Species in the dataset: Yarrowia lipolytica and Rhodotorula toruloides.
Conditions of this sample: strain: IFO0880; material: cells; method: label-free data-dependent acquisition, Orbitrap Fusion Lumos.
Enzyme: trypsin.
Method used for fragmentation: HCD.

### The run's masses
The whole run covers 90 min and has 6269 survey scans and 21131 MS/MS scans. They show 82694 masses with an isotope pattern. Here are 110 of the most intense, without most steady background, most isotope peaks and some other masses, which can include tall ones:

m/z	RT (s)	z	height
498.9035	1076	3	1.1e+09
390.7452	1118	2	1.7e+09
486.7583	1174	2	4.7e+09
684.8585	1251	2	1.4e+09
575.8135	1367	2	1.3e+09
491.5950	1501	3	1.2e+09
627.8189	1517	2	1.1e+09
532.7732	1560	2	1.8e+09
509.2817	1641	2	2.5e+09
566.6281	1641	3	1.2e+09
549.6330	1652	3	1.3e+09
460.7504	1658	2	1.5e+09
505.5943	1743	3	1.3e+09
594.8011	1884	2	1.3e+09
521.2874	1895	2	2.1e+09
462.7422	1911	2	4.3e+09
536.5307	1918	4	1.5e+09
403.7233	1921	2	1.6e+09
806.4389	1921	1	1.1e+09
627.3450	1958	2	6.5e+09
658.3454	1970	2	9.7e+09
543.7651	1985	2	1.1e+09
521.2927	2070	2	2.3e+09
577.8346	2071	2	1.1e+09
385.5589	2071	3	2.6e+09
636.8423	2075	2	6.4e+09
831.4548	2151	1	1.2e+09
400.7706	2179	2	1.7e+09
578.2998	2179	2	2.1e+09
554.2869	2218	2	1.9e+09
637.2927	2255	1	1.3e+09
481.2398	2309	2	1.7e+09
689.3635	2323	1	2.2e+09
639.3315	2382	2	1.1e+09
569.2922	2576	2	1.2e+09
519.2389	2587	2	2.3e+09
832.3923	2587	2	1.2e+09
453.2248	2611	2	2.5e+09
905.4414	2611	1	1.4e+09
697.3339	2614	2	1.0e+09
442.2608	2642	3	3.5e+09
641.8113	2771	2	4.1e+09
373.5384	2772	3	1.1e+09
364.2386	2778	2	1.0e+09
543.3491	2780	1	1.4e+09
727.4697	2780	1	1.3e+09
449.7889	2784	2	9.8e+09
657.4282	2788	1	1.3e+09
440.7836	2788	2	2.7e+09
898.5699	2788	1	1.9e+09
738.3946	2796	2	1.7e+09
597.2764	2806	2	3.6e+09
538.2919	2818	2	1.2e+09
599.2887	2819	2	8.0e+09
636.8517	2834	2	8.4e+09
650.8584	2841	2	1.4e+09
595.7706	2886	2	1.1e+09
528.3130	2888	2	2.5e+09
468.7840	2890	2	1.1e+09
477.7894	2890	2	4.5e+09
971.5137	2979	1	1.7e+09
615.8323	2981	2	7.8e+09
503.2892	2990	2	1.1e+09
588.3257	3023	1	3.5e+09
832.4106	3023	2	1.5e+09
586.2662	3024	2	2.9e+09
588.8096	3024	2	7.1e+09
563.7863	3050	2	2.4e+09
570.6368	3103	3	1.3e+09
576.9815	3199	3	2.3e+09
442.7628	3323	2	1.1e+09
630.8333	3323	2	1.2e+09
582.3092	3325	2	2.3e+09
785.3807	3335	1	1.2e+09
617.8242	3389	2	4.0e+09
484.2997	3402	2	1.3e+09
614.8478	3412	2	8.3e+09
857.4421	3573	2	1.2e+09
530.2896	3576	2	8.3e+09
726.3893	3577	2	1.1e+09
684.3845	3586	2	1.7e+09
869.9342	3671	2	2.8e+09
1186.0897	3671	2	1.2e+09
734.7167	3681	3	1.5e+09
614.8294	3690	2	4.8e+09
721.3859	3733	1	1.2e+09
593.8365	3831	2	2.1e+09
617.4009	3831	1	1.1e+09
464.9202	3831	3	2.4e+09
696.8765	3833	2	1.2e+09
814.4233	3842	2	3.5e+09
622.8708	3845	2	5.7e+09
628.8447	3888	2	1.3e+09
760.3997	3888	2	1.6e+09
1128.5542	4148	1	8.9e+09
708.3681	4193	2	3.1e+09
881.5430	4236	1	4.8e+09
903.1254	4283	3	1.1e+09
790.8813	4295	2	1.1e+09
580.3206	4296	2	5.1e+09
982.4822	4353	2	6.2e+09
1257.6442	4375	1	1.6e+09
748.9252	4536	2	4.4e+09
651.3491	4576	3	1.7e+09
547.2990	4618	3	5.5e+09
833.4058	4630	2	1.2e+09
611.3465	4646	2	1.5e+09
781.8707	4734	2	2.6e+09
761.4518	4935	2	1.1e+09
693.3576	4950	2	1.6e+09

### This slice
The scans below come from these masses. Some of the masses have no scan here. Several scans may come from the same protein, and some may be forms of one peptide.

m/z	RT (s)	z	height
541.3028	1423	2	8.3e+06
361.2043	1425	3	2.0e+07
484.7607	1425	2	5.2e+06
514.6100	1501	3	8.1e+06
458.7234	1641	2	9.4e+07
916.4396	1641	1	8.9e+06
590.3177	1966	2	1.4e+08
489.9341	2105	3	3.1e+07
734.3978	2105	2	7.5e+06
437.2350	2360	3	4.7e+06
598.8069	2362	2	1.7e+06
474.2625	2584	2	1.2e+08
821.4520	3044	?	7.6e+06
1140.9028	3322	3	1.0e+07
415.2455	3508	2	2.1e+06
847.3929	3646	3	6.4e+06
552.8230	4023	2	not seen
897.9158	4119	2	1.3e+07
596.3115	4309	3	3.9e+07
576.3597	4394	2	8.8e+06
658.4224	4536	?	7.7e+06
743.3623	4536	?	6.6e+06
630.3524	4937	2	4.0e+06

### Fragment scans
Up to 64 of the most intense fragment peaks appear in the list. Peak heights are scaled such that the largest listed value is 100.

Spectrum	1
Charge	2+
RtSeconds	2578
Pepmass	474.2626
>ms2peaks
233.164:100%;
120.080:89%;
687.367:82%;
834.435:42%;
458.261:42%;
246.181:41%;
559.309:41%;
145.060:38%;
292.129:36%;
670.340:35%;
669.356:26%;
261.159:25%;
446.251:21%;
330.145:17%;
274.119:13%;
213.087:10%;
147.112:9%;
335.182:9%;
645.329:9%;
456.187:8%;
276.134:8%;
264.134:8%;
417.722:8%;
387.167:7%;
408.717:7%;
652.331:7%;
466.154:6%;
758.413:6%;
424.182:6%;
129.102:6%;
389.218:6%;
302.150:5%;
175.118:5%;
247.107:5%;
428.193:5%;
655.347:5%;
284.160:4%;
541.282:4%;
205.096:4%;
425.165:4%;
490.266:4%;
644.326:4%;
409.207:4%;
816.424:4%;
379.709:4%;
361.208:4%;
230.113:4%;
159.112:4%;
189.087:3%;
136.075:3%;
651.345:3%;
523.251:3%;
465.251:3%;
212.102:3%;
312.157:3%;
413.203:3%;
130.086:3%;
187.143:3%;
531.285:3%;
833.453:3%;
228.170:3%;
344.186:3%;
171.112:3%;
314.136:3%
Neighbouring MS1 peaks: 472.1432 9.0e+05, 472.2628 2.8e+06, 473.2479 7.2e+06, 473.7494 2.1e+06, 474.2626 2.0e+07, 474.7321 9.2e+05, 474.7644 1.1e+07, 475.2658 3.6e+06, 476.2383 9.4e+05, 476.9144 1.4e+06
Ranked matches:
1. LFQTPDVK (prob. 99%)
Protein: Flap endonuclease 1 (FGENESH: predicted gene_14.64, A0A0K3CNS9)
Identified fragments:
immonium F	120.080
y1-H2O	129.102
y1-NH3	130.086
y1	147.112
int(QT-H2O)	212.102
int(PD)	213.087
y2-H2O	228.170
int(QT)	230.113
a2	233.164
y2	246.181
b2	261.159
int(FQ)	276.134
int(PDV)	312.157
int(TPD)	314.136
y6-H2O++	335.182
y6++	344.186
y3	361.208
b3	389.218
y7-H2O++	408.717
y7-NH3++	409.207
int(TPDV)	413.203
y7++	417.722
y4	458.261
b4	490.266
y5	559.309
y6-H2O	669.356
y6-NH3	670.340
y6	687.367
y7-H2O	816.424
y7	834.435

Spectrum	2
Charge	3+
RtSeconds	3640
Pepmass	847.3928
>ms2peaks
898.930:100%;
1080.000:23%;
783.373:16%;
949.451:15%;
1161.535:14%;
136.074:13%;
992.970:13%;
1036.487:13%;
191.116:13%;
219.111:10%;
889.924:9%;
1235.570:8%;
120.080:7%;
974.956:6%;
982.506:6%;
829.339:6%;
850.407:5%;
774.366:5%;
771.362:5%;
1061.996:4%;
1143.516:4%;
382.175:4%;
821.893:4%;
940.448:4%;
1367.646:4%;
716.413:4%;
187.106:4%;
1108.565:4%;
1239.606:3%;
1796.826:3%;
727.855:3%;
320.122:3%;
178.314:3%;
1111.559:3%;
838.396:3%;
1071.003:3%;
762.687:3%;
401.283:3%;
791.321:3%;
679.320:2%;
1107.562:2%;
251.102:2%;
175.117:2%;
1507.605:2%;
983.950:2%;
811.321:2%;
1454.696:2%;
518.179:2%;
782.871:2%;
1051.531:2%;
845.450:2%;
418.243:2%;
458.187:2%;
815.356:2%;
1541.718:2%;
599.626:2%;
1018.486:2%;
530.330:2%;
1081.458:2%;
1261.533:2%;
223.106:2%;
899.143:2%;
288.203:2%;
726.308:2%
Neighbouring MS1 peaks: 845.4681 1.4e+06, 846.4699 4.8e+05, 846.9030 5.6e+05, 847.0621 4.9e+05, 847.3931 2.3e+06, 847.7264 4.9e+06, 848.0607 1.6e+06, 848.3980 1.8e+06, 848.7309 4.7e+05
Ranked matches:
1. AFYSSSTPGTSSQQEHEWEILR (prob. 99%)
Protein: BY PROTMAP: gi|342319898|gb|EGU11843.1| Co-chaperone protein HscB mitochondrial [Rhodotorula glutinis ATCC 204091] (FGENESH: predicted gene_2.168, A0A0K3C8F0)
Identified fragments:
immonium F	120.080
immonium Y	136.074
y1	175.117
a2	191.116
b2	219.111
int(YS-CO)	223.106
int(YS)	251.102
y2	288.203
b3	382.175
y3	401.283
y4	530.330
y5	716.413
b7-H2O	726.308
y11++	727.855
y12++	771.362
y13++	821.893
y6	845.450
y14++	850.407
y15-H2O++	889.924
y15++	898.930
y16-H2O++	940.448
y16++	949.451
y7	982.506
y17-H2O++	983.950
y17++	992.970
y18++	1036.487
y19-H2O++	1071.003
y19++	1080.000
y8	1111.559
y20++	1161.535
y9	1239.606
y10	1367.646
y11	1454.696
y12	1541.718
y15	1796.826

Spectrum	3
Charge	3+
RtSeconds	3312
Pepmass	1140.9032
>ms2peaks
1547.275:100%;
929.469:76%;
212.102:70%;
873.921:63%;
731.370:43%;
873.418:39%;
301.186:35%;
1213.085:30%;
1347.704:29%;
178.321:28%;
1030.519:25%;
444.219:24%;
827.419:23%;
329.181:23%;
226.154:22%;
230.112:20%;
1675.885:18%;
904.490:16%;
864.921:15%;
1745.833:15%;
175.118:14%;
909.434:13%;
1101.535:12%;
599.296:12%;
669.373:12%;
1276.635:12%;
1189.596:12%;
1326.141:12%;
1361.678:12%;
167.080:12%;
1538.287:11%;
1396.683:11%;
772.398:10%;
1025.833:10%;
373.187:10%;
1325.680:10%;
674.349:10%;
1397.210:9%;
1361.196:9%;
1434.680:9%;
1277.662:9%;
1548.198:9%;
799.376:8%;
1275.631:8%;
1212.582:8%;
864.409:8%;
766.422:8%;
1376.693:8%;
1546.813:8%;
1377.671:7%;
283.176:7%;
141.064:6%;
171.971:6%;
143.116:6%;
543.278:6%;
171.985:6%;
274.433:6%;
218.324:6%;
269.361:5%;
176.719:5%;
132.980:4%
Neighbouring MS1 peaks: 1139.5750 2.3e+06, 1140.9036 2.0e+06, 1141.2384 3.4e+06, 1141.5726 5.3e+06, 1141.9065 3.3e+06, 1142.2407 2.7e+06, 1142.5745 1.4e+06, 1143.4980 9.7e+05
Ranked matches:
1. ASAVPGFAAPKPPPSATGAPGGTGTSSATPTPGSSLDR (prob. 90%)
Protein: BY PROTMAP: gi|342319422|gb|EGU11371.1| Proteophosphoglycan ppg4 [Rhodotorula glutinis ATCC 204091] (FGENESH: predicted gene_8.466, A0A0K3CJQ4)
Identified fragments:
b2-H2O	141.064
y1	175.118
b3-H2O	212.102
b3	230.112
a4	301.186
b4	329.181
int(PGFA)	373.187
y7	731.370
b9	772.398
y19-H2O++	864.409
y19++	873.418
y19++ 13C	873.921
y9	929.469
y10	1030.519
y27++	1212.582
y13	1275.631
y28++	1276.635
b19	1675.885
y19	1745.833

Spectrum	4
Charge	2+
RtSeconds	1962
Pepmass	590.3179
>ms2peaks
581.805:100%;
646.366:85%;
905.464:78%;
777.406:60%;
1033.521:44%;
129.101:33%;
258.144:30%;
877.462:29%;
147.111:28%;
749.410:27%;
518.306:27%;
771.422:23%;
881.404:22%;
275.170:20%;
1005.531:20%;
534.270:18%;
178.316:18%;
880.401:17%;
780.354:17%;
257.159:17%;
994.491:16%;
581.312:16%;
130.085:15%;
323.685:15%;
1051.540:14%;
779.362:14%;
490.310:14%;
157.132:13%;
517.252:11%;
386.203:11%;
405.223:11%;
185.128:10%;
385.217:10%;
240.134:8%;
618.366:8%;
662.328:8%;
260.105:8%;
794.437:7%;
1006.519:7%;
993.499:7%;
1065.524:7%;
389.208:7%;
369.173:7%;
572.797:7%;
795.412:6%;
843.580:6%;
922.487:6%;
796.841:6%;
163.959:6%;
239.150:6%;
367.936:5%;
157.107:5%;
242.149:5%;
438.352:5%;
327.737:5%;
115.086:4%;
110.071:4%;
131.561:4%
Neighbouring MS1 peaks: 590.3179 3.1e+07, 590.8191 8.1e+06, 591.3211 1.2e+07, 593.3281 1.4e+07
Ranked matches:
1. RTFLQMQQK (prob. 99%)
Protein: BY PROTMAP: gi|342319898|gb|EGU11843.1| Co-chaperone protein HscB mitochondrial [Rhodotorula glutinis ATCC 204091] (FGENESH: predicted gene_2.168, A0A0K3C8F0)
Identified fragments:
y1-H2O	129.101
y1-NH3	130.085
y1	147.111
int(LQ)	242.149
y2-H2O	257.159
y2-NH3	258.144
int(QM)	260.105
y2	275.170
b5++	323.685
y3-H2O	385.217
y3-NH3	386.203
b6++	389.208
b3	405.223
a4	490.310
b4	518.306
y4	534.270
parent-H2O++	581.312
parent-NH3++	581.805
b5	646.366
y5	662.328
a6	749.410
b6	777.406
b7	905.464
y7	922.487
a8	1005.531
b8	1033.521

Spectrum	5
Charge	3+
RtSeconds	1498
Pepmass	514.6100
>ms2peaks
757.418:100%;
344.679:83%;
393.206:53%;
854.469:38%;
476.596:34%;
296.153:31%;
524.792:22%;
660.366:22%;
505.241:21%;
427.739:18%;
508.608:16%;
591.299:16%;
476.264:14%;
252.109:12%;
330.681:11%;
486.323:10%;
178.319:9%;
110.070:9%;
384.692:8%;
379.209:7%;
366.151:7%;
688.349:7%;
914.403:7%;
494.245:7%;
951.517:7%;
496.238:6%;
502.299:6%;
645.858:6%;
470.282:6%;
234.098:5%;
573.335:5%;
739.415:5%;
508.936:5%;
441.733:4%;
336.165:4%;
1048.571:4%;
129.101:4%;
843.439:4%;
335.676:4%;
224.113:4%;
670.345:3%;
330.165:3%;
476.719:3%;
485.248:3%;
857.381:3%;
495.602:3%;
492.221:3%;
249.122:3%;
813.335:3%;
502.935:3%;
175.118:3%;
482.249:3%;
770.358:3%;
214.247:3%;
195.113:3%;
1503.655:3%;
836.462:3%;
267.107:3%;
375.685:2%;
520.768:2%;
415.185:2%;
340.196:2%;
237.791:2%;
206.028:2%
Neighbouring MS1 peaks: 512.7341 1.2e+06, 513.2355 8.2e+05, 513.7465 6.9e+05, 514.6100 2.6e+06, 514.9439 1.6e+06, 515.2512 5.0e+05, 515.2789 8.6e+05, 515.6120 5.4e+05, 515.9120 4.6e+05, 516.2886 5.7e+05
Ranked matches:
1. GGHNKPPPPSALVRD (prob. 99%)
Protein: RHTO0S01e09208g1_1 (RHTO0S_01e09208g, A0A061AEC2)
Identified fragments:
immonium H	110.070
y3++	195.113
a3	224.113
b3-H2O	234.098
b3	252.109
b6++	296.153
b7-H2O++	335.676
b7-NH3++	336.165
int(NKP)	340.196
b7++	344.679
b4	366.151
y7++	379.209
b8-NH3++	384.692
b8++	393.206
y8++	427.739
b9++	441.733
y9++	476.264
y13+++	476.596
b10++	485.248
b5	494.245
y14+++	495.602
y4	502.299
parent-H2O+++	508.608
parent-NH3+++	508.936
b11++	520.768
y10++	524.792
y5	573.335
b6	591.299
y12++	645.858
y6	660.366
b7-H2O	670.345
b7	688.349
y7-H2O	739.415
y7	757.418
y8-H2O	836.462
y8	854.469
y9	951.517
y10	1048.571

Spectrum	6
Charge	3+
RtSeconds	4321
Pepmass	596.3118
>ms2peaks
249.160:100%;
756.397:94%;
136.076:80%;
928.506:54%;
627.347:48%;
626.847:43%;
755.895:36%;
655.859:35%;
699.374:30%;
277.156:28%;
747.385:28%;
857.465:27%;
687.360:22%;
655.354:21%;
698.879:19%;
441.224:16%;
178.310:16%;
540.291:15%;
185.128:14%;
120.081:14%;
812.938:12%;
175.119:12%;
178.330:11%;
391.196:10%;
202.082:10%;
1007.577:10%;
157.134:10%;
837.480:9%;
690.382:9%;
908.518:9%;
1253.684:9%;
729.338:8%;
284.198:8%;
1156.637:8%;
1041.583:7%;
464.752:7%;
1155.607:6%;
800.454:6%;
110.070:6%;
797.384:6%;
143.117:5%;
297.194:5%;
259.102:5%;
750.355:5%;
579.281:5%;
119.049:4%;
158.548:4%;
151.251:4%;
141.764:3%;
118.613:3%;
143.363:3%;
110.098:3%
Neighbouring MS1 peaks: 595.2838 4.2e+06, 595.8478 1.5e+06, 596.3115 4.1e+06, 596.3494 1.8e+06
Ranked matches:
1. YLNSGPGGIAGLFVHER (prob. 99%)
Protein: Kynureninase (FGENESH: predicted gene_1.316, A0A0K3C7K7)
Identified fragments:
immonium H	110.070
immonium F	120.081
immonium Y	136.076
int(IA-CO)	157.134
y1	175.119
int(IA)	185.128
int(NS)	202.082
a2	249.160
int(NSG)	259.102
b2	277.156
b3	391.196
y3	441.224
y8++	464.752
y4	540.291
y12++	626.847
y12++ 13C	627.347
y13++	655.354
y5	687.360
y14++	698.879
y14++ 13C	699.374
y15-NH3++	747.385
y15++	755.895
y6	800.454
y7	857.465
y8	928.506
y9	1041.583

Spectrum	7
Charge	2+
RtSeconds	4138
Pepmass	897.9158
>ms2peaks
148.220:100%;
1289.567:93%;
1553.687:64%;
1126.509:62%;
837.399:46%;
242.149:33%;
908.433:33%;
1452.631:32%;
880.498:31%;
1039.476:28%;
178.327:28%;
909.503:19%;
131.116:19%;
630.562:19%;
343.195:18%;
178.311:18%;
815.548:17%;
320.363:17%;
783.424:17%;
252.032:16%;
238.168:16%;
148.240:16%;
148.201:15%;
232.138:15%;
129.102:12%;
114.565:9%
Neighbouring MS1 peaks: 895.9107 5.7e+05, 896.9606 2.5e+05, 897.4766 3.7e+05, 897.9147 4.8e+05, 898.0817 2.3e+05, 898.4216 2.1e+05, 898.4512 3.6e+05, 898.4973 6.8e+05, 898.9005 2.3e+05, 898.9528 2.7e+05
Ranked matches:
1. IQTYYSMAGGQSFWR (prob. 99%)
Protein: BY PROTMAP: gi|472587754|gb|EMS25250.1| plasma membrane protein [Rhodosporidium toruloides NP11] gi|647398814|emb|CDR43048.1| RHTO0S07e07294g1_1 [Rhodosporidium toruloides] (FGENESH: predicted gene_7.234, A0A0K3CGC3)
Identified fragments:
b2	242.149
b3	343.195
y7	837.399
y8	908.433
y9	1039.476
y10	1126.509
y11	1289.567
y12	1452.631
y13	1553.687

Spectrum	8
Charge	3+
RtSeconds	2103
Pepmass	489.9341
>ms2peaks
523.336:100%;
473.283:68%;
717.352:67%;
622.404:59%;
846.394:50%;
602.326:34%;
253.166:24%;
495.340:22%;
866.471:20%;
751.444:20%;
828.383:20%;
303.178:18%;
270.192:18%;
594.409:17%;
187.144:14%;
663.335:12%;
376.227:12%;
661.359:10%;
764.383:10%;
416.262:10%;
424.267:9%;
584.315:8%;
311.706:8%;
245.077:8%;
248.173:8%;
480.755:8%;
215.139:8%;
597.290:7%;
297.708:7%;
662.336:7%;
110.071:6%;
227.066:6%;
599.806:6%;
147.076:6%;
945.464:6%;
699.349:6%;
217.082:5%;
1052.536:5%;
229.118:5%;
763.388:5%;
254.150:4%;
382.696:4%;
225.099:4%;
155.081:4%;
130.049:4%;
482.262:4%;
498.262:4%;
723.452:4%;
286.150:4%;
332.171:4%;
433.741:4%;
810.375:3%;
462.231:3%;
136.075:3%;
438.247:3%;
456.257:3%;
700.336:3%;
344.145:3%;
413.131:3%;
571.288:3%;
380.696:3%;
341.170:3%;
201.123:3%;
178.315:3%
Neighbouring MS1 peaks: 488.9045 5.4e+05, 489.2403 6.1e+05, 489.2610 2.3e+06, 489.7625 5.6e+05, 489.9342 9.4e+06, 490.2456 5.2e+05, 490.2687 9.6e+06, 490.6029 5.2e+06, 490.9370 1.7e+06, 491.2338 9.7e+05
Ranked matches:
1. IRPGVVEDEGLRQ (prob. 99%)
Protein: Kynureninase (FGENESH: predicted gene_1.316, A0A0K3C7K7)
Identified fragments:
y1-NH3	130.049
y1	147.076
int(PG)	155.081
int(VE-CO)	201.123
int(ED-CO)	217.082
int(ED-H2O)	227.066
int(VE)	229.118
int(ED)	245.077
b2-NH3	253.166
int(PGV)	254.150
b2	270.192
y2-NH3	286.150
y2	303.178
b6++	311.706
int(VED)	344.145
b7++	376.227
y3	416.262
b4	424.267
b8++	433.741
y4-NH3	456.257
y4	473.283
int(PGVVE)	482.262
a5	495.340
b9++	498.262
b5	523.336
y5-H2O	584.315
a6	594.409
int(PGVVED)	597.290
y11++	599.806
y5	602.326
b6	622.404
b12++	661.359
y6	717.352
a7	723.452
b7	751.444
y7-H2O	828.383
y7	846.394
b8	866.471
y8	945.464
b10	1052.536

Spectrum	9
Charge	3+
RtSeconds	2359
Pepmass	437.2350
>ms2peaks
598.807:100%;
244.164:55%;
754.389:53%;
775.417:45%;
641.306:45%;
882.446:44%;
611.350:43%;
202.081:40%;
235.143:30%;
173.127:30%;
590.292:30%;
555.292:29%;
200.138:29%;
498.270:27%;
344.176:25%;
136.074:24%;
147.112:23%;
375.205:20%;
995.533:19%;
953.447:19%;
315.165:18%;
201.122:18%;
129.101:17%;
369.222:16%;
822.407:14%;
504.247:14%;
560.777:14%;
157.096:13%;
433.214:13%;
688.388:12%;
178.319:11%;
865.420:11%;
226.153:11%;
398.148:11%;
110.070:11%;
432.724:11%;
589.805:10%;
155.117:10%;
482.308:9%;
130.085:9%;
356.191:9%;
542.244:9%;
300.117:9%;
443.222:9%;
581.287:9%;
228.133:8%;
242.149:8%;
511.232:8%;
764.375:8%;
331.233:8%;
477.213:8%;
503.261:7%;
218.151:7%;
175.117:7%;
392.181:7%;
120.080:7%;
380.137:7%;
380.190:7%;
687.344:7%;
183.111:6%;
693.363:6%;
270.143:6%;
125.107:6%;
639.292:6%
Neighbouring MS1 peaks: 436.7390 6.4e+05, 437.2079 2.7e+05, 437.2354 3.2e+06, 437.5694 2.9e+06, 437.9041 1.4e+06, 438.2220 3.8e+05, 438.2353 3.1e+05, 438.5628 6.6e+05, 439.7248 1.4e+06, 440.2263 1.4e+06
Ranked matches:
1. LSNLQIHEMPK (prob. 99%)
Protein: BY PROTMAP: gi|472587754|gb|EMS25250.1| plasma membrane protein [Rhodosporidium toruloides NP11] gi|647398814|emb|CDR43048.1| RHTO0S07e07294g1_1 [Rhodosporidium toruloides] (FGENESH: predicted gene_7.234, A0A0K3CGC3)
Identified fragments:
immonium H	110.070
y1-H2O	129.101
y1-NH3	130.085
y1	147.112
a2	173.127
b2-H2O	183.111
int(NL-CO)	200.138
b2	201.122
int(SN)	202.081
y2-H2O	226.153
int(NL)	228.133
int(LQ)	242.149
y2	244.164
b3	315.165
int(NLQ)	356.191
y3	375.205
int(HEM-H2O)	380.137
int(IHE)	380.190
int(HEM)	398.148
y7-H2O++	432.724
y7-NH3++	433.214
int(SNLQ)	443.222
y8++	498.270
y4	504.247
int(IHEM)	511.232
y9++	555.292
y10-H2O++	589.805
y10-NH3++	590.292
y10++	598.807
y5	641.306
y6	754.389
y7-NH3	865.420
y7	882.446
y8	995.533

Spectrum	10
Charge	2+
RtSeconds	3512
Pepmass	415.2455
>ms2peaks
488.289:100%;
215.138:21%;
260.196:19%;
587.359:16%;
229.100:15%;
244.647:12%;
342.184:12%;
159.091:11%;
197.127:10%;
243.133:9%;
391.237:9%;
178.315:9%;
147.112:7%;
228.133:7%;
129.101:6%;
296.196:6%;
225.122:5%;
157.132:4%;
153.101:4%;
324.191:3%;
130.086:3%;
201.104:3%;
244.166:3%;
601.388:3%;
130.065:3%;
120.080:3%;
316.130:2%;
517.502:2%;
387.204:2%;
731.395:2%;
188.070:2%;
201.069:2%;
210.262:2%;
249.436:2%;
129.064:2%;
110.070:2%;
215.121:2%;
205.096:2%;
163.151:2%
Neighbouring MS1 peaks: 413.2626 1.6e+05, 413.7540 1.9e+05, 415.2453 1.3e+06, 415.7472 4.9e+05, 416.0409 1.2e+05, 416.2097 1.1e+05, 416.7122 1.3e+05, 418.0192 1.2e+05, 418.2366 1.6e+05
Ranked matches:
1. ELVPMLK (prob. 99%)
Protein: BY PROTMAP: gi|472585368|gb|EMS22922.1| WD repeat protein [Rhodosporidium toruloides NP11] gi|647399522|emb|CDR44370.1| RHTO0S09e03180g1_1 [Rhodosporidium toruloides] (FGENESH: predicted gene_11.213, A0A0K3CRS0)
Identified fragments:
y1-H2O	129.101
y1-NH3	130.086
y1	147.112
int(VP)	197.127
int(PM-CO)	201.104
a2	215.138
b2-H2O	225.122
int(PM)	229.100
b2	243.133
y4++	244.647
y2	260.196
b3-H2O	324.191
int(PML)	342.184
y3	391.237
y4	488.289
y5	587.359

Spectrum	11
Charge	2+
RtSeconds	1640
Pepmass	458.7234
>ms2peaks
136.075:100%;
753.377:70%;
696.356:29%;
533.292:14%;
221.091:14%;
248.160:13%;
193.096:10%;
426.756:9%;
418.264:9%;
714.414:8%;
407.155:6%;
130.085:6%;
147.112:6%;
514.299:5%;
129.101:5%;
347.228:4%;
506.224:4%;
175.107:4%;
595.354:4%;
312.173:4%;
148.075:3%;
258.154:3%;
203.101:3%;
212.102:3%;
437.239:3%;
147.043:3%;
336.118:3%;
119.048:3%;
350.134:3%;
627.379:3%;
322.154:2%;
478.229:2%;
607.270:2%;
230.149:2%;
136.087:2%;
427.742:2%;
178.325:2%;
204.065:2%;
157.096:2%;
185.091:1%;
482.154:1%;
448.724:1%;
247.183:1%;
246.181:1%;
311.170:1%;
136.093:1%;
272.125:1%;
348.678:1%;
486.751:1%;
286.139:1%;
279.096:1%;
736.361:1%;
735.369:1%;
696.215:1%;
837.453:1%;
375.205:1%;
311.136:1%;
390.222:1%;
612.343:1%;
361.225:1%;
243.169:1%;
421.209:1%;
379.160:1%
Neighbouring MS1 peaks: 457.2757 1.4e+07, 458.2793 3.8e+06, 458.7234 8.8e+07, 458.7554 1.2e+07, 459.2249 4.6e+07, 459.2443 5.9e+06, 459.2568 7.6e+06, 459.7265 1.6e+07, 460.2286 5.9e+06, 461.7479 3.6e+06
Ranked matches:
1. YGYDAVTK (prob. 99%)
Protein: Succinate semialdehyde dehydrogenase (AAT19DRAFT_16836, A0A2T0A4G9)
Identified fragments:
y1-H2O	129.101
y1-NH3	130.085
immonium Y	136.075
y1	147.112
a2	193.096
b2	221.091
y2-H2O	230.149
y2	248.160
int(YD)	279.096
int(DAV)	286.139
int(GYD)	336.118
y3	347.228
y6++	348.678
int(YDA)	350.134
int(GYDA)	407.155
y4	418.264
y5	533.292
y6	696.356
y7-H2O	735.369
y7-NH3	736.361
y7	753.377

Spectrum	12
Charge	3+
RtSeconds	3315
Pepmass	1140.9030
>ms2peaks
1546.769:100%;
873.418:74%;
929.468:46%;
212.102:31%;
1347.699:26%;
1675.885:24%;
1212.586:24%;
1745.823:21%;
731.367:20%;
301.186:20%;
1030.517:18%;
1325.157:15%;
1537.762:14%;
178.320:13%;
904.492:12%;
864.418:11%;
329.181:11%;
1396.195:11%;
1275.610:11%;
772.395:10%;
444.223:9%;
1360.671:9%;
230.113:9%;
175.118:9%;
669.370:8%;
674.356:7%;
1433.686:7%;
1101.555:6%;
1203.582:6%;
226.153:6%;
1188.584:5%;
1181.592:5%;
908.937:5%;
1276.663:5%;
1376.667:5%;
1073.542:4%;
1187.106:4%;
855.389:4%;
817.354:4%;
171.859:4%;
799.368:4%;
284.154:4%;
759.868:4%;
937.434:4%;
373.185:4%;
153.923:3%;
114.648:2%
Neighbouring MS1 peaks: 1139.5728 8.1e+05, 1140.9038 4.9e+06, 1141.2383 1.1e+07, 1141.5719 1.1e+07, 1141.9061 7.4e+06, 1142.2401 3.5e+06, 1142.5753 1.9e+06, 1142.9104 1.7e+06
Same precursor as scan 3 and at about the same time. Recurring here: that scan's y1, y7, y9, y10, y13, y19, y19++ and y27++.
Ranked matches:
1. ASAVPGFAAPKPPPSATGAPGGTGTSSATPTPGSSLDR (prob. 90%)
Protein: BY PROTMAP: gi|342319422|gb|EGU11371.1| Proteophosphoglycan ppg4 [Rhodotorula glutinis ATCC 204091] (FGENESH: predicted gene_8.466, A0A0K3CJQ4)
Identified fragments:
y1	175.118
b3-H2O	212.102
int(PK)	226.153
b3	230.113
a4	301.186
b4	329.181
int(PGFA)	373.185
int(PGFAA)	444.223
y7	731.367
b9	772.395
y19-H2O++	864.418
y19++	873.418
y20++	908.937
y9	929.468
y21++	937.434
y10	1030.517
b25++	1073.542
y11	1101.555
b28-H2O++	1187.106
y12	1188.584
y27-H2O++	1203.582
y27++	1212.586
y13	1275.610
y29++	1325.157
y30++	1360.671
y14	1376.667
y31++	1396.195
y15	1433.686
y34-H2O++	1537.762
y34++	1546.769
b19	1675.885
y19	1745.823

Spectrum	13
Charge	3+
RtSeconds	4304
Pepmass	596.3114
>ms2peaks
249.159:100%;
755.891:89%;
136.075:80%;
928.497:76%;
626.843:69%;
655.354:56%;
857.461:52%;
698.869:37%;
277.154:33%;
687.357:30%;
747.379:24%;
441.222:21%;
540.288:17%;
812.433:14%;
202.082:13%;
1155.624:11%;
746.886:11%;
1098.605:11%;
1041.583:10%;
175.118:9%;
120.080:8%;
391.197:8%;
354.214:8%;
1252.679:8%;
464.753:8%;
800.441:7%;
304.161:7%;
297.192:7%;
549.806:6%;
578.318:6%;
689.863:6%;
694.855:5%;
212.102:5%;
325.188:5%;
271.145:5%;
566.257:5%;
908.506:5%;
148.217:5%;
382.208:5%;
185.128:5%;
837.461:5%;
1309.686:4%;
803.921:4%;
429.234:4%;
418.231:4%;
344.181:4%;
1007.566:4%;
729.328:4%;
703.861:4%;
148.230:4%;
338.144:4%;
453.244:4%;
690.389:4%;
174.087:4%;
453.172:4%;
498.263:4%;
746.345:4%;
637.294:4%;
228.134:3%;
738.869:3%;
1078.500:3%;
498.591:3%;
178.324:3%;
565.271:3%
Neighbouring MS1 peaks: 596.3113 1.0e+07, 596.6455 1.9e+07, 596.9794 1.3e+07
The same precursor as scan 6 and at about the same time. Shared peaks include scan 6's y7, y8, y8++, y9, y12++, y13++, y14++ and y15++.
Ranked matches:
1. YLNSGPGGIAGLFVHER (prob. 99%)
Protein: Kynureninase (FGENESH: predicted gene_1.316, A0A0K3C7K7)
Identified fragments:
immonium F	120.080
immonium Y	136.075
int(NS-CO)	174.087
y1	175.118
int(IA)	185.128
int(NS)	202.082
int(GPG)	212.102
int(LN)	228.134
a2	249.159
b2	277.154
y2	304.161
int(PGGI)	325.188
y5++	344.181
b3	391.197
y7++	429.234
y3	441.222
int(PGGIAG)	453.244
y8++	464.753
y4	540.288
y10++	549.806
y11++	578.318
y12++	626.843
y13++	655.354
y5	687.357
y14-H2O++	689.863
y14++	698.869
b8	746.345
y15-H2O++	746.886
y15-NH3++	747.379
y15++	755.891
y6	800.441
y16-NH3++	803.921
y16++	812.433
y7	857.461
y8	928.497
y9	1041.583
y10	1098.605
y11	1155.624
y12	1252.679

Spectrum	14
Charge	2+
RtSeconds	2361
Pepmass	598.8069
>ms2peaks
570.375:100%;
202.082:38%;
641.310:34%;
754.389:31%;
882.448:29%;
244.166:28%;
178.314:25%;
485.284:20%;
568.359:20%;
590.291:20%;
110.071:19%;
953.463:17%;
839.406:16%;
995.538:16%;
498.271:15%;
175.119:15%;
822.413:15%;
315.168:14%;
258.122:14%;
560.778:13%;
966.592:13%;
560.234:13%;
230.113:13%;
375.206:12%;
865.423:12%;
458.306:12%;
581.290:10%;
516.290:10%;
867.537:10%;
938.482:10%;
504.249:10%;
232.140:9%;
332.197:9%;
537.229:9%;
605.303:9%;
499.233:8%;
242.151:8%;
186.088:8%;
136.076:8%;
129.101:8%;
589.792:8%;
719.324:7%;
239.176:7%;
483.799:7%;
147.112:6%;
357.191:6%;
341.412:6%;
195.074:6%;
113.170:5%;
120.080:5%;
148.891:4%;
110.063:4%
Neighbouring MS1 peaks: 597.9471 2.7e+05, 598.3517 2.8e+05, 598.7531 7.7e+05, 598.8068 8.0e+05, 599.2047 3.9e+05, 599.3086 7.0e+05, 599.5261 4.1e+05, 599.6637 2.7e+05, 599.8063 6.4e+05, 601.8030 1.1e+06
Compared with scan 9, the neutral mass is about 113.08 Da lighter. Recurring here: scan 9's y2, y3, y4, y5, y6, y7, y8 and y8++. Shifted by that mass: that scan's b3 to 202.082 (b2 here).
Ranked matches:
1. SNLQIHEMPK (prob. 99%)
Protein: BY PROTMAP: gi|472587754|gb|EMS25250.1| plasma membrane protein [Rhodosporidium toruloides NP11] gi|647398814|emb|CDR43048.1| RHTO0S07e07294g1_1 [Rhodosporidium toruloides] (FGENESH: predicted gene_7.234, A0A0K3CGC3)
Identified fragments:
immonium H	110.071
y1-H2O	129.101
y1	147.112
b2	202.082
int(LQ)	242.151
y2	244.166
b3	315.168
y3	375.206
y8++	498.271
y4	504.249
parent-NH3++	590.291
y5	641.310
y6	754.389
b7	822.413
y7-NH3	865.423
y7	882.448
b8	953.463
y8	995.538

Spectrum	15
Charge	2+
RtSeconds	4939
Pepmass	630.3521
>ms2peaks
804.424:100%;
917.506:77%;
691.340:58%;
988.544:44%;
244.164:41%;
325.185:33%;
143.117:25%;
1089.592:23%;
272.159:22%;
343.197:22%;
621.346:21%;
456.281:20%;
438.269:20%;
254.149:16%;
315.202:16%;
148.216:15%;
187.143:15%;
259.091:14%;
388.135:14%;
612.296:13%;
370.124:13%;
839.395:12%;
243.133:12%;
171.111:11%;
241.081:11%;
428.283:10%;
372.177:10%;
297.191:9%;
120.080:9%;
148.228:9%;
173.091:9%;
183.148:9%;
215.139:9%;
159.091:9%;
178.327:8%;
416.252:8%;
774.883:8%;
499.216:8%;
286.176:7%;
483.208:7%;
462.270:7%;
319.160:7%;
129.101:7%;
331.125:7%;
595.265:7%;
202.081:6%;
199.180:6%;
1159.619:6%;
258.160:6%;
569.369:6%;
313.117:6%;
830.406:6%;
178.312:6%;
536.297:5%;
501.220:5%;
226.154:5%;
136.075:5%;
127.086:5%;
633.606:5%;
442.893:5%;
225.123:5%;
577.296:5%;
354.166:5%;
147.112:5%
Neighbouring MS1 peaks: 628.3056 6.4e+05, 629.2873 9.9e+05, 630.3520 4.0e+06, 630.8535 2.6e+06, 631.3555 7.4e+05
Ranked matches:
1. GLTALINDFAPK (prob. 99%)
Protein: Flap endonuclease 1 (FGENESH: predicted gene_14.64, A0A0K3CNS9)
Identified fragments:
immonium F	120.080
y1-H2O	129.101
a2	143.117
y1	147.112
b2	171.111
int(TA)	173.091
int(LT-CO)	187.143
int(LT)	215.139
y2-H2O	226.154
y2	244.164
b3-H2O	254.149
b3	272.159
int(LTA)	286.176
y3-H2O	297.191
y3	315.202
b4-H2O	325.185
b4	343.197
a5	428.283
b5-H2O	438.269
b5	456.281
y4	462.270
y10-H2O++	536.297
b6	569.369
y5	577.296
parent-H2O++	621.346
y6	691.340
y7	804.424
y8	917.506
y9	988.544
y10	1089.592

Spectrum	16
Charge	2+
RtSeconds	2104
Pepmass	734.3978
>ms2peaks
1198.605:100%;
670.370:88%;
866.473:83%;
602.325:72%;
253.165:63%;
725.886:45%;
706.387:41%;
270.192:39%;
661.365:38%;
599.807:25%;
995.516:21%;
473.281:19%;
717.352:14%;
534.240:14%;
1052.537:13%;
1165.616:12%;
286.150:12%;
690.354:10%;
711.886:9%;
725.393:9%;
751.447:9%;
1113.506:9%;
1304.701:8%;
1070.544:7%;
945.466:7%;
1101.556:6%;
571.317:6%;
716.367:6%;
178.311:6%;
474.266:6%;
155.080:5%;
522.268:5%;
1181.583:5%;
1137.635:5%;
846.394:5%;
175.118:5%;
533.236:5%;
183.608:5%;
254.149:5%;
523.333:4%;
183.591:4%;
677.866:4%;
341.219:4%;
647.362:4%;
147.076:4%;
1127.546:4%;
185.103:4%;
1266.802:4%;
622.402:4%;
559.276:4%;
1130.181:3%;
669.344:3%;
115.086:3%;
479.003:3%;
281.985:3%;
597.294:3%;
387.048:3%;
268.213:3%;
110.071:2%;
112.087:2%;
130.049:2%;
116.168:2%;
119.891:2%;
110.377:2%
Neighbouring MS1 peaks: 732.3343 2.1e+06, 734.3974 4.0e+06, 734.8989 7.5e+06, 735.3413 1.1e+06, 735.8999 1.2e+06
The same neutral mass as scan 8, in a different charge state and at about the same time. Shared peaks include that scan's b12++, y1, y4, y5, y6, y7, y8 and y11++.
Ranked matches:
1. IRPGVVEDEGLRQ (prob. 99%)
Protein: Kynureninase (FGENESH: predicted gene_1.316, A0A0K3C7K7)
Identified fragments:
immonium R-NH3	112.087
y1-NH3	130.049
y1	147.076
int(PG)	155.080
b2-NH3	253.165
int(PGV)	254.149
b2	270.192
y2-NH3	286.150
y4	473.281
b5	523.333
y11++	599.807
y5	602.325
b6	622.402
b12++	661.365
y12-NH3++	669.344
y6	717.352
parent-H2O++	725.393
parent-NH3++	725.886
b7	751.447
y7	846.394
b8	866.473
y8	945.466
b9	995.516
b10	1052.537
y10	1101.556
b11	1165.616
y11-NH3	1181.583
y11	1198.605
b12-NH3	1304.701

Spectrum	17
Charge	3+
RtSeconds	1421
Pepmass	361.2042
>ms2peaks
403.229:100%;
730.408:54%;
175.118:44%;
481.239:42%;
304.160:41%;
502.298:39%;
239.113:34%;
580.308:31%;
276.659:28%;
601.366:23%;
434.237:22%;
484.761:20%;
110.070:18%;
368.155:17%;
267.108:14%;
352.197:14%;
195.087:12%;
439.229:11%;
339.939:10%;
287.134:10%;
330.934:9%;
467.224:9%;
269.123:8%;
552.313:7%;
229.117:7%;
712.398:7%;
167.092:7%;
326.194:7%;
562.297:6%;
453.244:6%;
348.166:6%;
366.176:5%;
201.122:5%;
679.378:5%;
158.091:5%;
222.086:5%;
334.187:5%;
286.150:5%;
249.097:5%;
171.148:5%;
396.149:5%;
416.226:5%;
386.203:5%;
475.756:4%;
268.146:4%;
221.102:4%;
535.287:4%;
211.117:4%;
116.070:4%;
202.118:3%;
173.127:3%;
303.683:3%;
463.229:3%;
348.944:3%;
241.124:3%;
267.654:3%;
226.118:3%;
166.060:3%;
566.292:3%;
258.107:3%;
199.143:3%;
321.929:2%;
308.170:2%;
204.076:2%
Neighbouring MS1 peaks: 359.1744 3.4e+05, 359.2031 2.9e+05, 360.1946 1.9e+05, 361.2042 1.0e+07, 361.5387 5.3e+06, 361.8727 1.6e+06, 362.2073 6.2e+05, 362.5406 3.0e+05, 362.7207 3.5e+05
Ranked matches:
1. LTHEVVVER (prob. 99%)
Protein: Uncharacterized protein (FGENESH: predicted gene_5.228, A0A0K3CE23)
Identified fragments:
immonium H	110.070
y1-NH3	158.091
int(VV-CO)	171.148
y1	175.118
int(VV)	199.143
int(EV-CO)	201.122
y3++	202.118
int(TH-CO)	211.117
int(TH-H2O)	221.102
int(EV)	229.117
int(TH)	239.113
b4++	241.124
int(HE-H2O)	249.097
int(HE)	267.108
y2-H2O	286.150
y2-NH3	287.134
y2	304.160
b3-H2O	334.187
int(HEV-H2O)	348.166
b3	352.197
int(HEV)	366.176
int(THE)	368.155
y3-NH3	386.203
y3	403.229
y7++	434.237
a4	453.244
b4-H2O	463.229
int(THEV)	467.224
y8-H2O++	475.756
b4	481.239
y8++	484.761
y4	502.298
a5	552.313
b5-H2O	562.297
b5	580.308
y5	601.366
b6	679.378
y6-H2O	712.398
y6	730.408

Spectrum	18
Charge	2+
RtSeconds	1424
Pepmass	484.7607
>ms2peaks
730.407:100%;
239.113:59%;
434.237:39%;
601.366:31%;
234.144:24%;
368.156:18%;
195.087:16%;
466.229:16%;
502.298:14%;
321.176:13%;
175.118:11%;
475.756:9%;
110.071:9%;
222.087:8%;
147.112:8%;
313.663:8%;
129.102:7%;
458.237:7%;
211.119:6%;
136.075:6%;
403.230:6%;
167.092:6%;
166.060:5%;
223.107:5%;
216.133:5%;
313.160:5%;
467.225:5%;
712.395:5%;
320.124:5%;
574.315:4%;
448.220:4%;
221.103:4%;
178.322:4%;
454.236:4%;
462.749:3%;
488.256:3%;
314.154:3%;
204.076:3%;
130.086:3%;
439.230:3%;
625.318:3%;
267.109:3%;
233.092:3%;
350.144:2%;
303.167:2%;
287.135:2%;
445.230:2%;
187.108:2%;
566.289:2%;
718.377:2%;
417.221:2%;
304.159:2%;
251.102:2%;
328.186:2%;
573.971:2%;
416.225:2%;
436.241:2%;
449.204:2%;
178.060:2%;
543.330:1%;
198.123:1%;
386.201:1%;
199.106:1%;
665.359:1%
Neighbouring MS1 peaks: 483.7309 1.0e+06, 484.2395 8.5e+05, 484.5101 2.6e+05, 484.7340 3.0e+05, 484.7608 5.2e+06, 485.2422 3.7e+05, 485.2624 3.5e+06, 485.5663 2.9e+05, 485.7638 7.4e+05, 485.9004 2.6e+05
Against scan 17, this peptide measures about 113.08 Da lighter. The two peak together, so the shorter may have broken off the longer in the ion source. Shared peaks include that scan's y1, y2, y3, y4, y5, y6 and y7++. Shifted by that mass: scan 17's b3 to 239.113 (b2 here), b4 to 368.156 (b3 here), b5 to 467.225 (b4 here), b6 to 566.289 (b5 here).
Ranked matches:
1. THEVVVER (prob. 99%)
Protein: Uncharacterized protein (FGENESH: predicted gene_5.228, A0A0K3CE23)
Identified fragments:
immonium H	110.071
y1	175.118
a2	211.119
b2-H2O	221.103
b2	239.113
int(HE)	267.109
y2-NH3	287.135
y2	304.159
int(EVV)	328.186
b3-H2O	350.144
b3	368.156
y3-NH3	386.201
y3	403.230
y7++	434.237
a4	439.230
b4	467.225
parent-H2O++	475.756
y4	502.298
b5	566.289
y5	601.366
b6	665.359
y6-H2O	712.395
y6	730.407

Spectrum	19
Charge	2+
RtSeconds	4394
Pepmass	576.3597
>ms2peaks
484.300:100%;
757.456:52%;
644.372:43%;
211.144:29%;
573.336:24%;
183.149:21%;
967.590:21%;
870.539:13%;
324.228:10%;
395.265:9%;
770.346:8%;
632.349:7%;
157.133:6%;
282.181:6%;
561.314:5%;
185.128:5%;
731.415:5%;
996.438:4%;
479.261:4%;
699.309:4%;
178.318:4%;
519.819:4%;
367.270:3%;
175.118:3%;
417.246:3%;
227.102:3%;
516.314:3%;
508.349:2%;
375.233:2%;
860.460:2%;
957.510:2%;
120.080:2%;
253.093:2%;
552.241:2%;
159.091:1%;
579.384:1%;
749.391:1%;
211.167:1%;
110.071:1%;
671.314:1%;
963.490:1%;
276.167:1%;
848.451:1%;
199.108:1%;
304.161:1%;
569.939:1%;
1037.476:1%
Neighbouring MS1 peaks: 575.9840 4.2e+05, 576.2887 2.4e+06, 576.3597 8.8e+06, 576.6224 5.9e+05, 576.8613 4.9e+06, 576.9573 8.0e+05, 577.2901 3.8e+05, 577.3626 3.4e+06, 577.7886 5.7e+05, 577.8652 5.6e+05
Ranked matches:
1. LAPLIAGVIER (prob. 99%)
Protein: FGENESH: predicted gene_3.546 protein (FGENESH: predicted gene_3.546, A0A0K3C905)
Identified fragments:
a2	157.133
y1	175.118
int(PL-CO)	183.149
b2	185.128
int(PL)	211.144
b3	282.181
y2	304.161
int(PLI)	324.228
a4	367.270
b4	395.265
y3	417.246
y9++	484.300
b5	508.349
y4	516.314
y10++	519.819
y5	573.336
b6	579.384
y6	644.372
y7	757.456
y8	870.539
y9	967.590
Likely co-fragmented peptide: DHIEGFAPEVAWVTR, 3+, precursor 576.29. Ions: b2 253.093, y2 276.167, y3 375.233, b5 552.241, y4 561.314, y5 632.349, b6 699.309, y6 731.415, b7 770.346, y7 860.460, y8 957.510, b9 996.438

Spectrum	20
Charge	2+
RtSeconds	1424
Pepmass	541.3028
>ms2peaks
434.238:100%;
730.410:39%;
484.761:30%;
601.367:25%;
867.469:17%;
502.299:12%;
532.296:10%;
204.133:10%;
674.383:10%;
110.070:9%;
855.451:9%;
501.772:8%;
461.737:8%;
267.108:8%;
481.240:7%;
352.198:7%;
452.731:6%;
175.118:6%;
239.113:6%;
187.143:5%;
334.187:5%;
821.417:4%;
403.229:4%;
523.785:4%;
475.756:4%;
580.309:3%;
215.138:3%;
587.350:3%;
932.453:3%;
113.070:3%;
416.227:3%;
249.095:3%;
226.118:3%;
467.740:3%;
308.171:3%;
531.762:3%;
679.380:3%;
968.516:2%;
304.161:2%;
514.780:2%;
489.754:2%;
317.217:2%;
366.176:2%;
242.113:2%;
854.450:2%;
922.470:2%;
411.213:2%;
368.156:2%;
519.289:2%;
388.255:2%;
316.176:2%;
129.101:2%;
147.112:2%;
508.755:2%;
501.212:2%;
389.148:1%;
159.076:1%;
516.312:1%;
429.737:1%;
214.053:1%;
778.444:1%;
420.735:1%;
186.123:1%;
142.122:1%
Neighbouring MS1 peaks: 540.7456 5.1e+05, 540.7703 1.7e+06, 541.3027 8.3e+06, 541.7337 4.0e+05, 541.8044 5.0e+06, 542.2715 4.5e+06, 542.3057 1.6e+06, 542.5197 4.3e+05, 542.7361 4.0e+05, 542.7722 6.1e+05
The same neutral mass as scan 17, at another charge and at about the same time. Shared peaks include that scan's y1, y2, y3, y4, y5, y6, y7++ and y8++.
Ranked matches:
1. LTHEVVVER (prob. 99%)
Protein: Uncharacterized protein (FGENESH: predicted gene_5.228, A0A0K3CE23)
Identified fragments:
immonium H	110.070
y1	175.118
a2	187.143
b2	215.138
int(TH)	239.113
int(HE)	267.108
y2	304.161
b3-H2O	334.187
b3	352.198
int(HEV)	366.176
int(THE)	368.156
y3	403.229
y7++	434.238
y8-H2O++	475.756
b4	481.240
y8++	484.761
y4	502.299
parent-H2O++	532.296
b5	580.309
y5	601.367
b6	679.380
y6	730.410
b7	778.444
y7	867.469
y8	968.516

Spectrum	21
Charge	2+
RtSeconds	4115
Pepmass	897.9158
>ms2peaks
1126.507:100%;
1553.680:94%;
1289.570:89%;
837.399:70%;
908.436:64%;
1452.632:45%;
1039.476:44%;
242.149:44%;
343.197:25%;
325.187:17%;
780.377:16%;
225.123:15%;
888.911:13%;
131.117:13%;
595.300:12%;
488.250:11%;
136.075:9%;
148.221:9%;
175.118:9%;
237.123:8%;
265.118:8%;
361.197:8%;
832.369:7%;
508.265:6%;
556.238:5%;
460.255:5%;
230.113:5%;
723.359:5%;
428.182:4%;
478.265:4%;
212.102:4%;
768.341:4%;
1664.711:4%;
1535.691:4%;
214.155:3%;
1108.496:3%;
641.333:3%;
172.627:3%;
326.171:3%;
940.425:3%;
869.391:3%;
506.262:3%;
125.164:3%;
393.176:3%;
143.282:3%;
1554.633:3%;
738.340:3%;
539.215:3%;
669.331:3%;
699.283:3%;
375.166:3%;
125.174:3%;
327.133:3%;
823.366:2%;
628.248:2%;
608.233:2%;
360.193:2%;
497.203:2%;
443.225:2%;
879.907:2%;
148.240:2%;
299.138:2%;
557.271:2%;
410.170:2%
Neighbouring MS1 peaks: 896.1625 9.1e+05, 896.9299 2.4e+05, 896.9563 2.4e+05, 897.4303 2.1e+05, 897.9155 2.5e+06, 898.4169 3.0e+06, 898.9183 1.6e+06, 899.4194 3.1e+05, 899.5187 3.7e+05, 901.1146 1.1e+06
Same precursor as scan 7 and at about the same time. Shared peaks include scan 7's b3, y7, y8, y9, y10, y11, y12 and y13.
Ranked matches:
1. IQTYYSMAGGQSFWR (prob. 99%)
Protein: BY PROTMAP: gi|472587754|gb|EMS25250.1| plasma membrane protein [Rhodosporidium toruloides NP11] gi|647398814|emb|CDR43048.1| RHTO0S07e07294g1_1 [Rhodosporidium toruloides] (FGENESH: predicted gene_7.234, A0A0K3CGC3)
Identified fragments:
immonium Y	136.075
y1	175.118
int(QT-H2O)	212.102
a2	214.155
b2-NH3	225.123
int(QT)	230.113
int(TY-CO)	237.123
b2	242.149
int(TY)	265.118
int(YY-CO)	299.138
b3-H2O	325.187
b3-NH3	326.171
int(YY)	327.133
b3	343.197
y2	361.197
int(QTY-H2O)	375.166
int(QTY)	393.176
int(TYY-H2O)	410.170
int(TYY)	428.182
a4	478.265
b4-H2O	488.250
b4	506.262
y3	508.265
int(QTYY)	556.238
y4	595.300
y5	723.359
b6-H2O	738.340
y13-H2O++	768.341
y6	780.377
y14-H2O++	832.369
y7	837.399
b7-H2O	869.391
parent-H2O++	888.911
y8	908.436
b8-H2O	940.425
y9	1039.476
y10-H2O	1108.496
y10	1126.507
y11	1289.570
y12	1452.632
y13	1553.680
y14-NH3	1664.711

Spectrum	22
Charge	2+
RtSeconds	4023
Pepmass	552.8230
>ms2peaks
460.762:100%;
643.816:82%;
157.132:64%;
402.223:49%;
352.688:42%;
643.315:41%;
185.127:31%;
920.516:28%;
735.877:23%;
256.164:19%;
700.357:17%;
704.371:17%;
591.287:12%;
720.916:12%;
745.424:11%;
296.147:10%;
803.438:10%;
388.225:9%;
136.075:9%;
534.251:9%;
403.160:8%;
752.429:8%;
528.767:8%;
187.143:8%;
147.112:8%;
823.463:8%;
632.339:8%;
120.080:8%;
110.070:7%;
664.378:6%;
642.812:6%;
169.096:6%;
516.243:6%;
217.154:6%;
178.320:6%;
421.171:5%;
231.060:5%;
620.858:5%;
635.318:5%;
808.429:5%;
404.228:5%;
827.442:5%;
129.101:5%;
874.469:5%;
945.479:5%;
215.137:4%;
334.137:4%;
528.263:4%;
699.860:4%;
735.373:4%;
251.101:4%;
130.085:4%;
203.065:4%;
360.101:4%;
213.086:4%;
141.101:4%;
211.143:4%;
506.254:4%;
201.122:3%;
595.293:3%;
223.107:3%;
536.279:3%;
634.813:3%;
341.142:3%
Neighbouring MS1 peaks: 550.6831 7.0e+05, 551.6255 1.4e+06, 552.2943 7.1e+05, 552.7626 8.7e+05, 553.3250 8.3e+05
Ranked matches:
1. ALPAGVEHLVV (prob. 55%)
Protein: BY PROTMAP: gi|472587754|gb|EMS25250.1| plasma membrane protein [Rhodosporidium toruloides NP11] gi|647398814|emb|CDR43048.1| RHTO0S07e07294g1_1 [Rhodosporidium toruloides] (FGENESH: predicted gene_7.234, A0A0K3CGC3), if the peptide is right
Identified fragments:
immonium H	110.070
a2	157.132
b2	185.127
y2	217.154
y9++	460.762
int(PAGVEH)	591.287
y7	752.429
y8	823.463
y9	920.516

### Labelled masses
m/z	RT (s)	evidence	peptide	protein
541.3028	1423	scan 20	LTHEVVVER	Uncharacterized protein (A0A0K3CE23)
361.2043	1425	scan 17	LTHEVVVER	Uncharacterized protein (A0A0K3CE23)
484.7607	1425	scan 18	THEVVVER	Uncharacterized protein (A0A0K3CE23)
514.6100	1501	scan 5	GGHNKPPPPSALVRD	RHTO0S01e09208g1_1 (A0A061AEC2)
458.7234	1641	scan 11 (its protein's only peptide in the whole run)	YGYDAVTK	Succinate semialdehyde dehydrogenase (A0A2T0A4G9) (rests on one peptide)
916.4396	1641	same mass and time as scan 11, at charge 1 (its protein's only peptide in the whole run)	YGYDAVTK	Succinate semialdehyde dehydrogenase (A0A2T0A4G9) (rests on one peptide)
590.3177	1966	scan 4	RTFLQMQQK	BY PROTMAP: gi|342319898|gb|EGU11843.1| Co-chaperone protein HscB mitochondrial [Rhodotorula glutinis ATCC 204091] (A0A0K3C8F0)
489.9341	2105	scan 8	IRPGVVEDEGLRQ	Kynureninase (A0A0K3C7K7)
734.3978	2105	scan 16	IRPGVVEDEGLRQ	Kynureninase (A0A0K3C7K7)
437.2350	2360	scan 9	LSNLQIHEMPK	BY PROTMAP: gi|472587754|gb|EMS25250.1| plasma membrane protein [Rhodosporidium toruloides NP11] gi|647398814|emb|CDR43048.1| RHTO0S07e07294g1_1 [Rhodosporidium toruloides] (A0A0K3CGC3)
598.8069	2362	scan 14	SNLQIHEMPK	BY PROTMAP: gi|472587754|gb|EMS25250.1| plasma membrane protein [Rhodosporidium toruloides NP11] gi|647398814|emb|CDR43048.1| RHTO0S07e07294g1_1 [Rhodosporidium toruloides] (A0A0K3CGC3)
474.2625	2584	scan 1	LFQTPDVK	Flap endonuclease 1 (A0A0K3CNS9)
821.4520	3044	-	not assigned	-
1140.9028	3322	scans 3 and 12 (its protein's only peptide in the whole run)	ASAVPGFAAPKPPPSATGAPGGTGTSSATPTPGSSLDR	BY PROTMAP: gi|342319422|gb|EGU11371.1| Proteophosphoglycan ppg4 [Rhodotorula glutinis ATCC 204091] (A0A0K3CJQ4) (rests on one peptide)
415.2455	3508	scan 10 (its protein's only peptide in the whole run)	ELVPMLK	BY PROTMAP: gi|472585368|gb|EMS22922.1| WD repeat protein [Rhodosporidium toruloides NP11] gi|647399522|emb|CDR44370.1| RHTO0S09e03180g1_1 [Rhodosporidium toruloides] (A0A0K3CRS0) (rests on one peptide)
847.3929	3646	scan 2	AFYSSSTPGTSSQQEHEWEILR	BY PROTMAP: gi|342319898|gb|EGU11843.1| Co-chaperone protein HscB mitochondrial [Rhodotorula glutinis ATCC 204091] (A0A0K3C8F0)
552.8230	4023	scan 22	ALPAGVEHLVV (uncertain)	BY PROTMAP: gi|472587754|gb|EMS25250.1| plasma membrane protein [Rhodosporidium toruloides NP11] gi|647398814|emb|CDR43048.1| RHTO0S07e07294g1_1 [Rhodosporidium toruloides] (A0A0K3CGC3), if the peptide is right
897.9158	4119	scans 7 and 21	IQTYYSMAGGQSFWR	BY PROTMAP: gi|472587754|gb|EMS25250.1| plasma membrane protein [Rhodosporidium toruloides NP11] gi|647398814|emb|CDR43048.1| RHTO0S07e07294g1_1 [Rhodosporidium toruloides] (A0A0K3CGC3)
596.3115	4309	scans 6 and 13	YLNSGPGGIAGLFVHER	Kynureninase (A0A0K3C7K7)
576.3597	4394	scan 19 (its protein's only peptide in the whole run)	LAPLIAGVIER	FGENESH: predicted gene_3.546 protein (A0A0K3C905) (rests on one peptide)
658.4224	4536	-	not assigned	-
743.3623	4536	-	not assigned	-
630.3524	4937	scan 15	GLTALINDFAPK	Flap endonuclease 1 (A0A0K3CNS9)

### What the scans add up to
- Scans 1 and 15: 2 peptides of Flap endonuclease 1 (FGENESH: predicted gene_14.64, A0A0K3CNS9). These scans cover residues 5-16 and 283-290 of its 382 residues.
- Scans 2 and 4: 2 peptides of BY PROTMAP: gi|342319898|gb|EGU11843.1| Co-chaperone protein HscB mitochondrial [Rhodotorula glutinis ATCC 204091] (FGENESH: predicted gene_2.168, A0A0K3C8F0). These scans cover residues 133-141 and 315-336 of its 778 residues.
- Scans 6, 8, 13 and 16: 2 peptides of Kynureninase (FGENESH: predicted gene_1.316, A0A0K3C7K7). These scans cover residues 290-306 and 519-531 of its 531 residues.
- Scans 7, 9, 14 and 21: 3 peptides of BY PROTMAP: gi|472587754|gb|EMS25250.1| plasma membrane protein [Rhodosporidium toruloides NP11] gi|647398814|emb|CDR43048.1| RHTO0S07e07294g1_1 [Rhodosporidium toruloides] (FGENESH: predicted gene_7.234, A0A0K3CGC3). These scans cover residues 161-171 and 188-202 of its 698 residues. Scan 22 may belong here too.
- Scans 17, 18 and 20: 2 peptides of Uncharacterized protein (FGENESH: predicted gene_5.228, A0A0K3CE23). These scans cover residues 523-531 of its 1247 residues.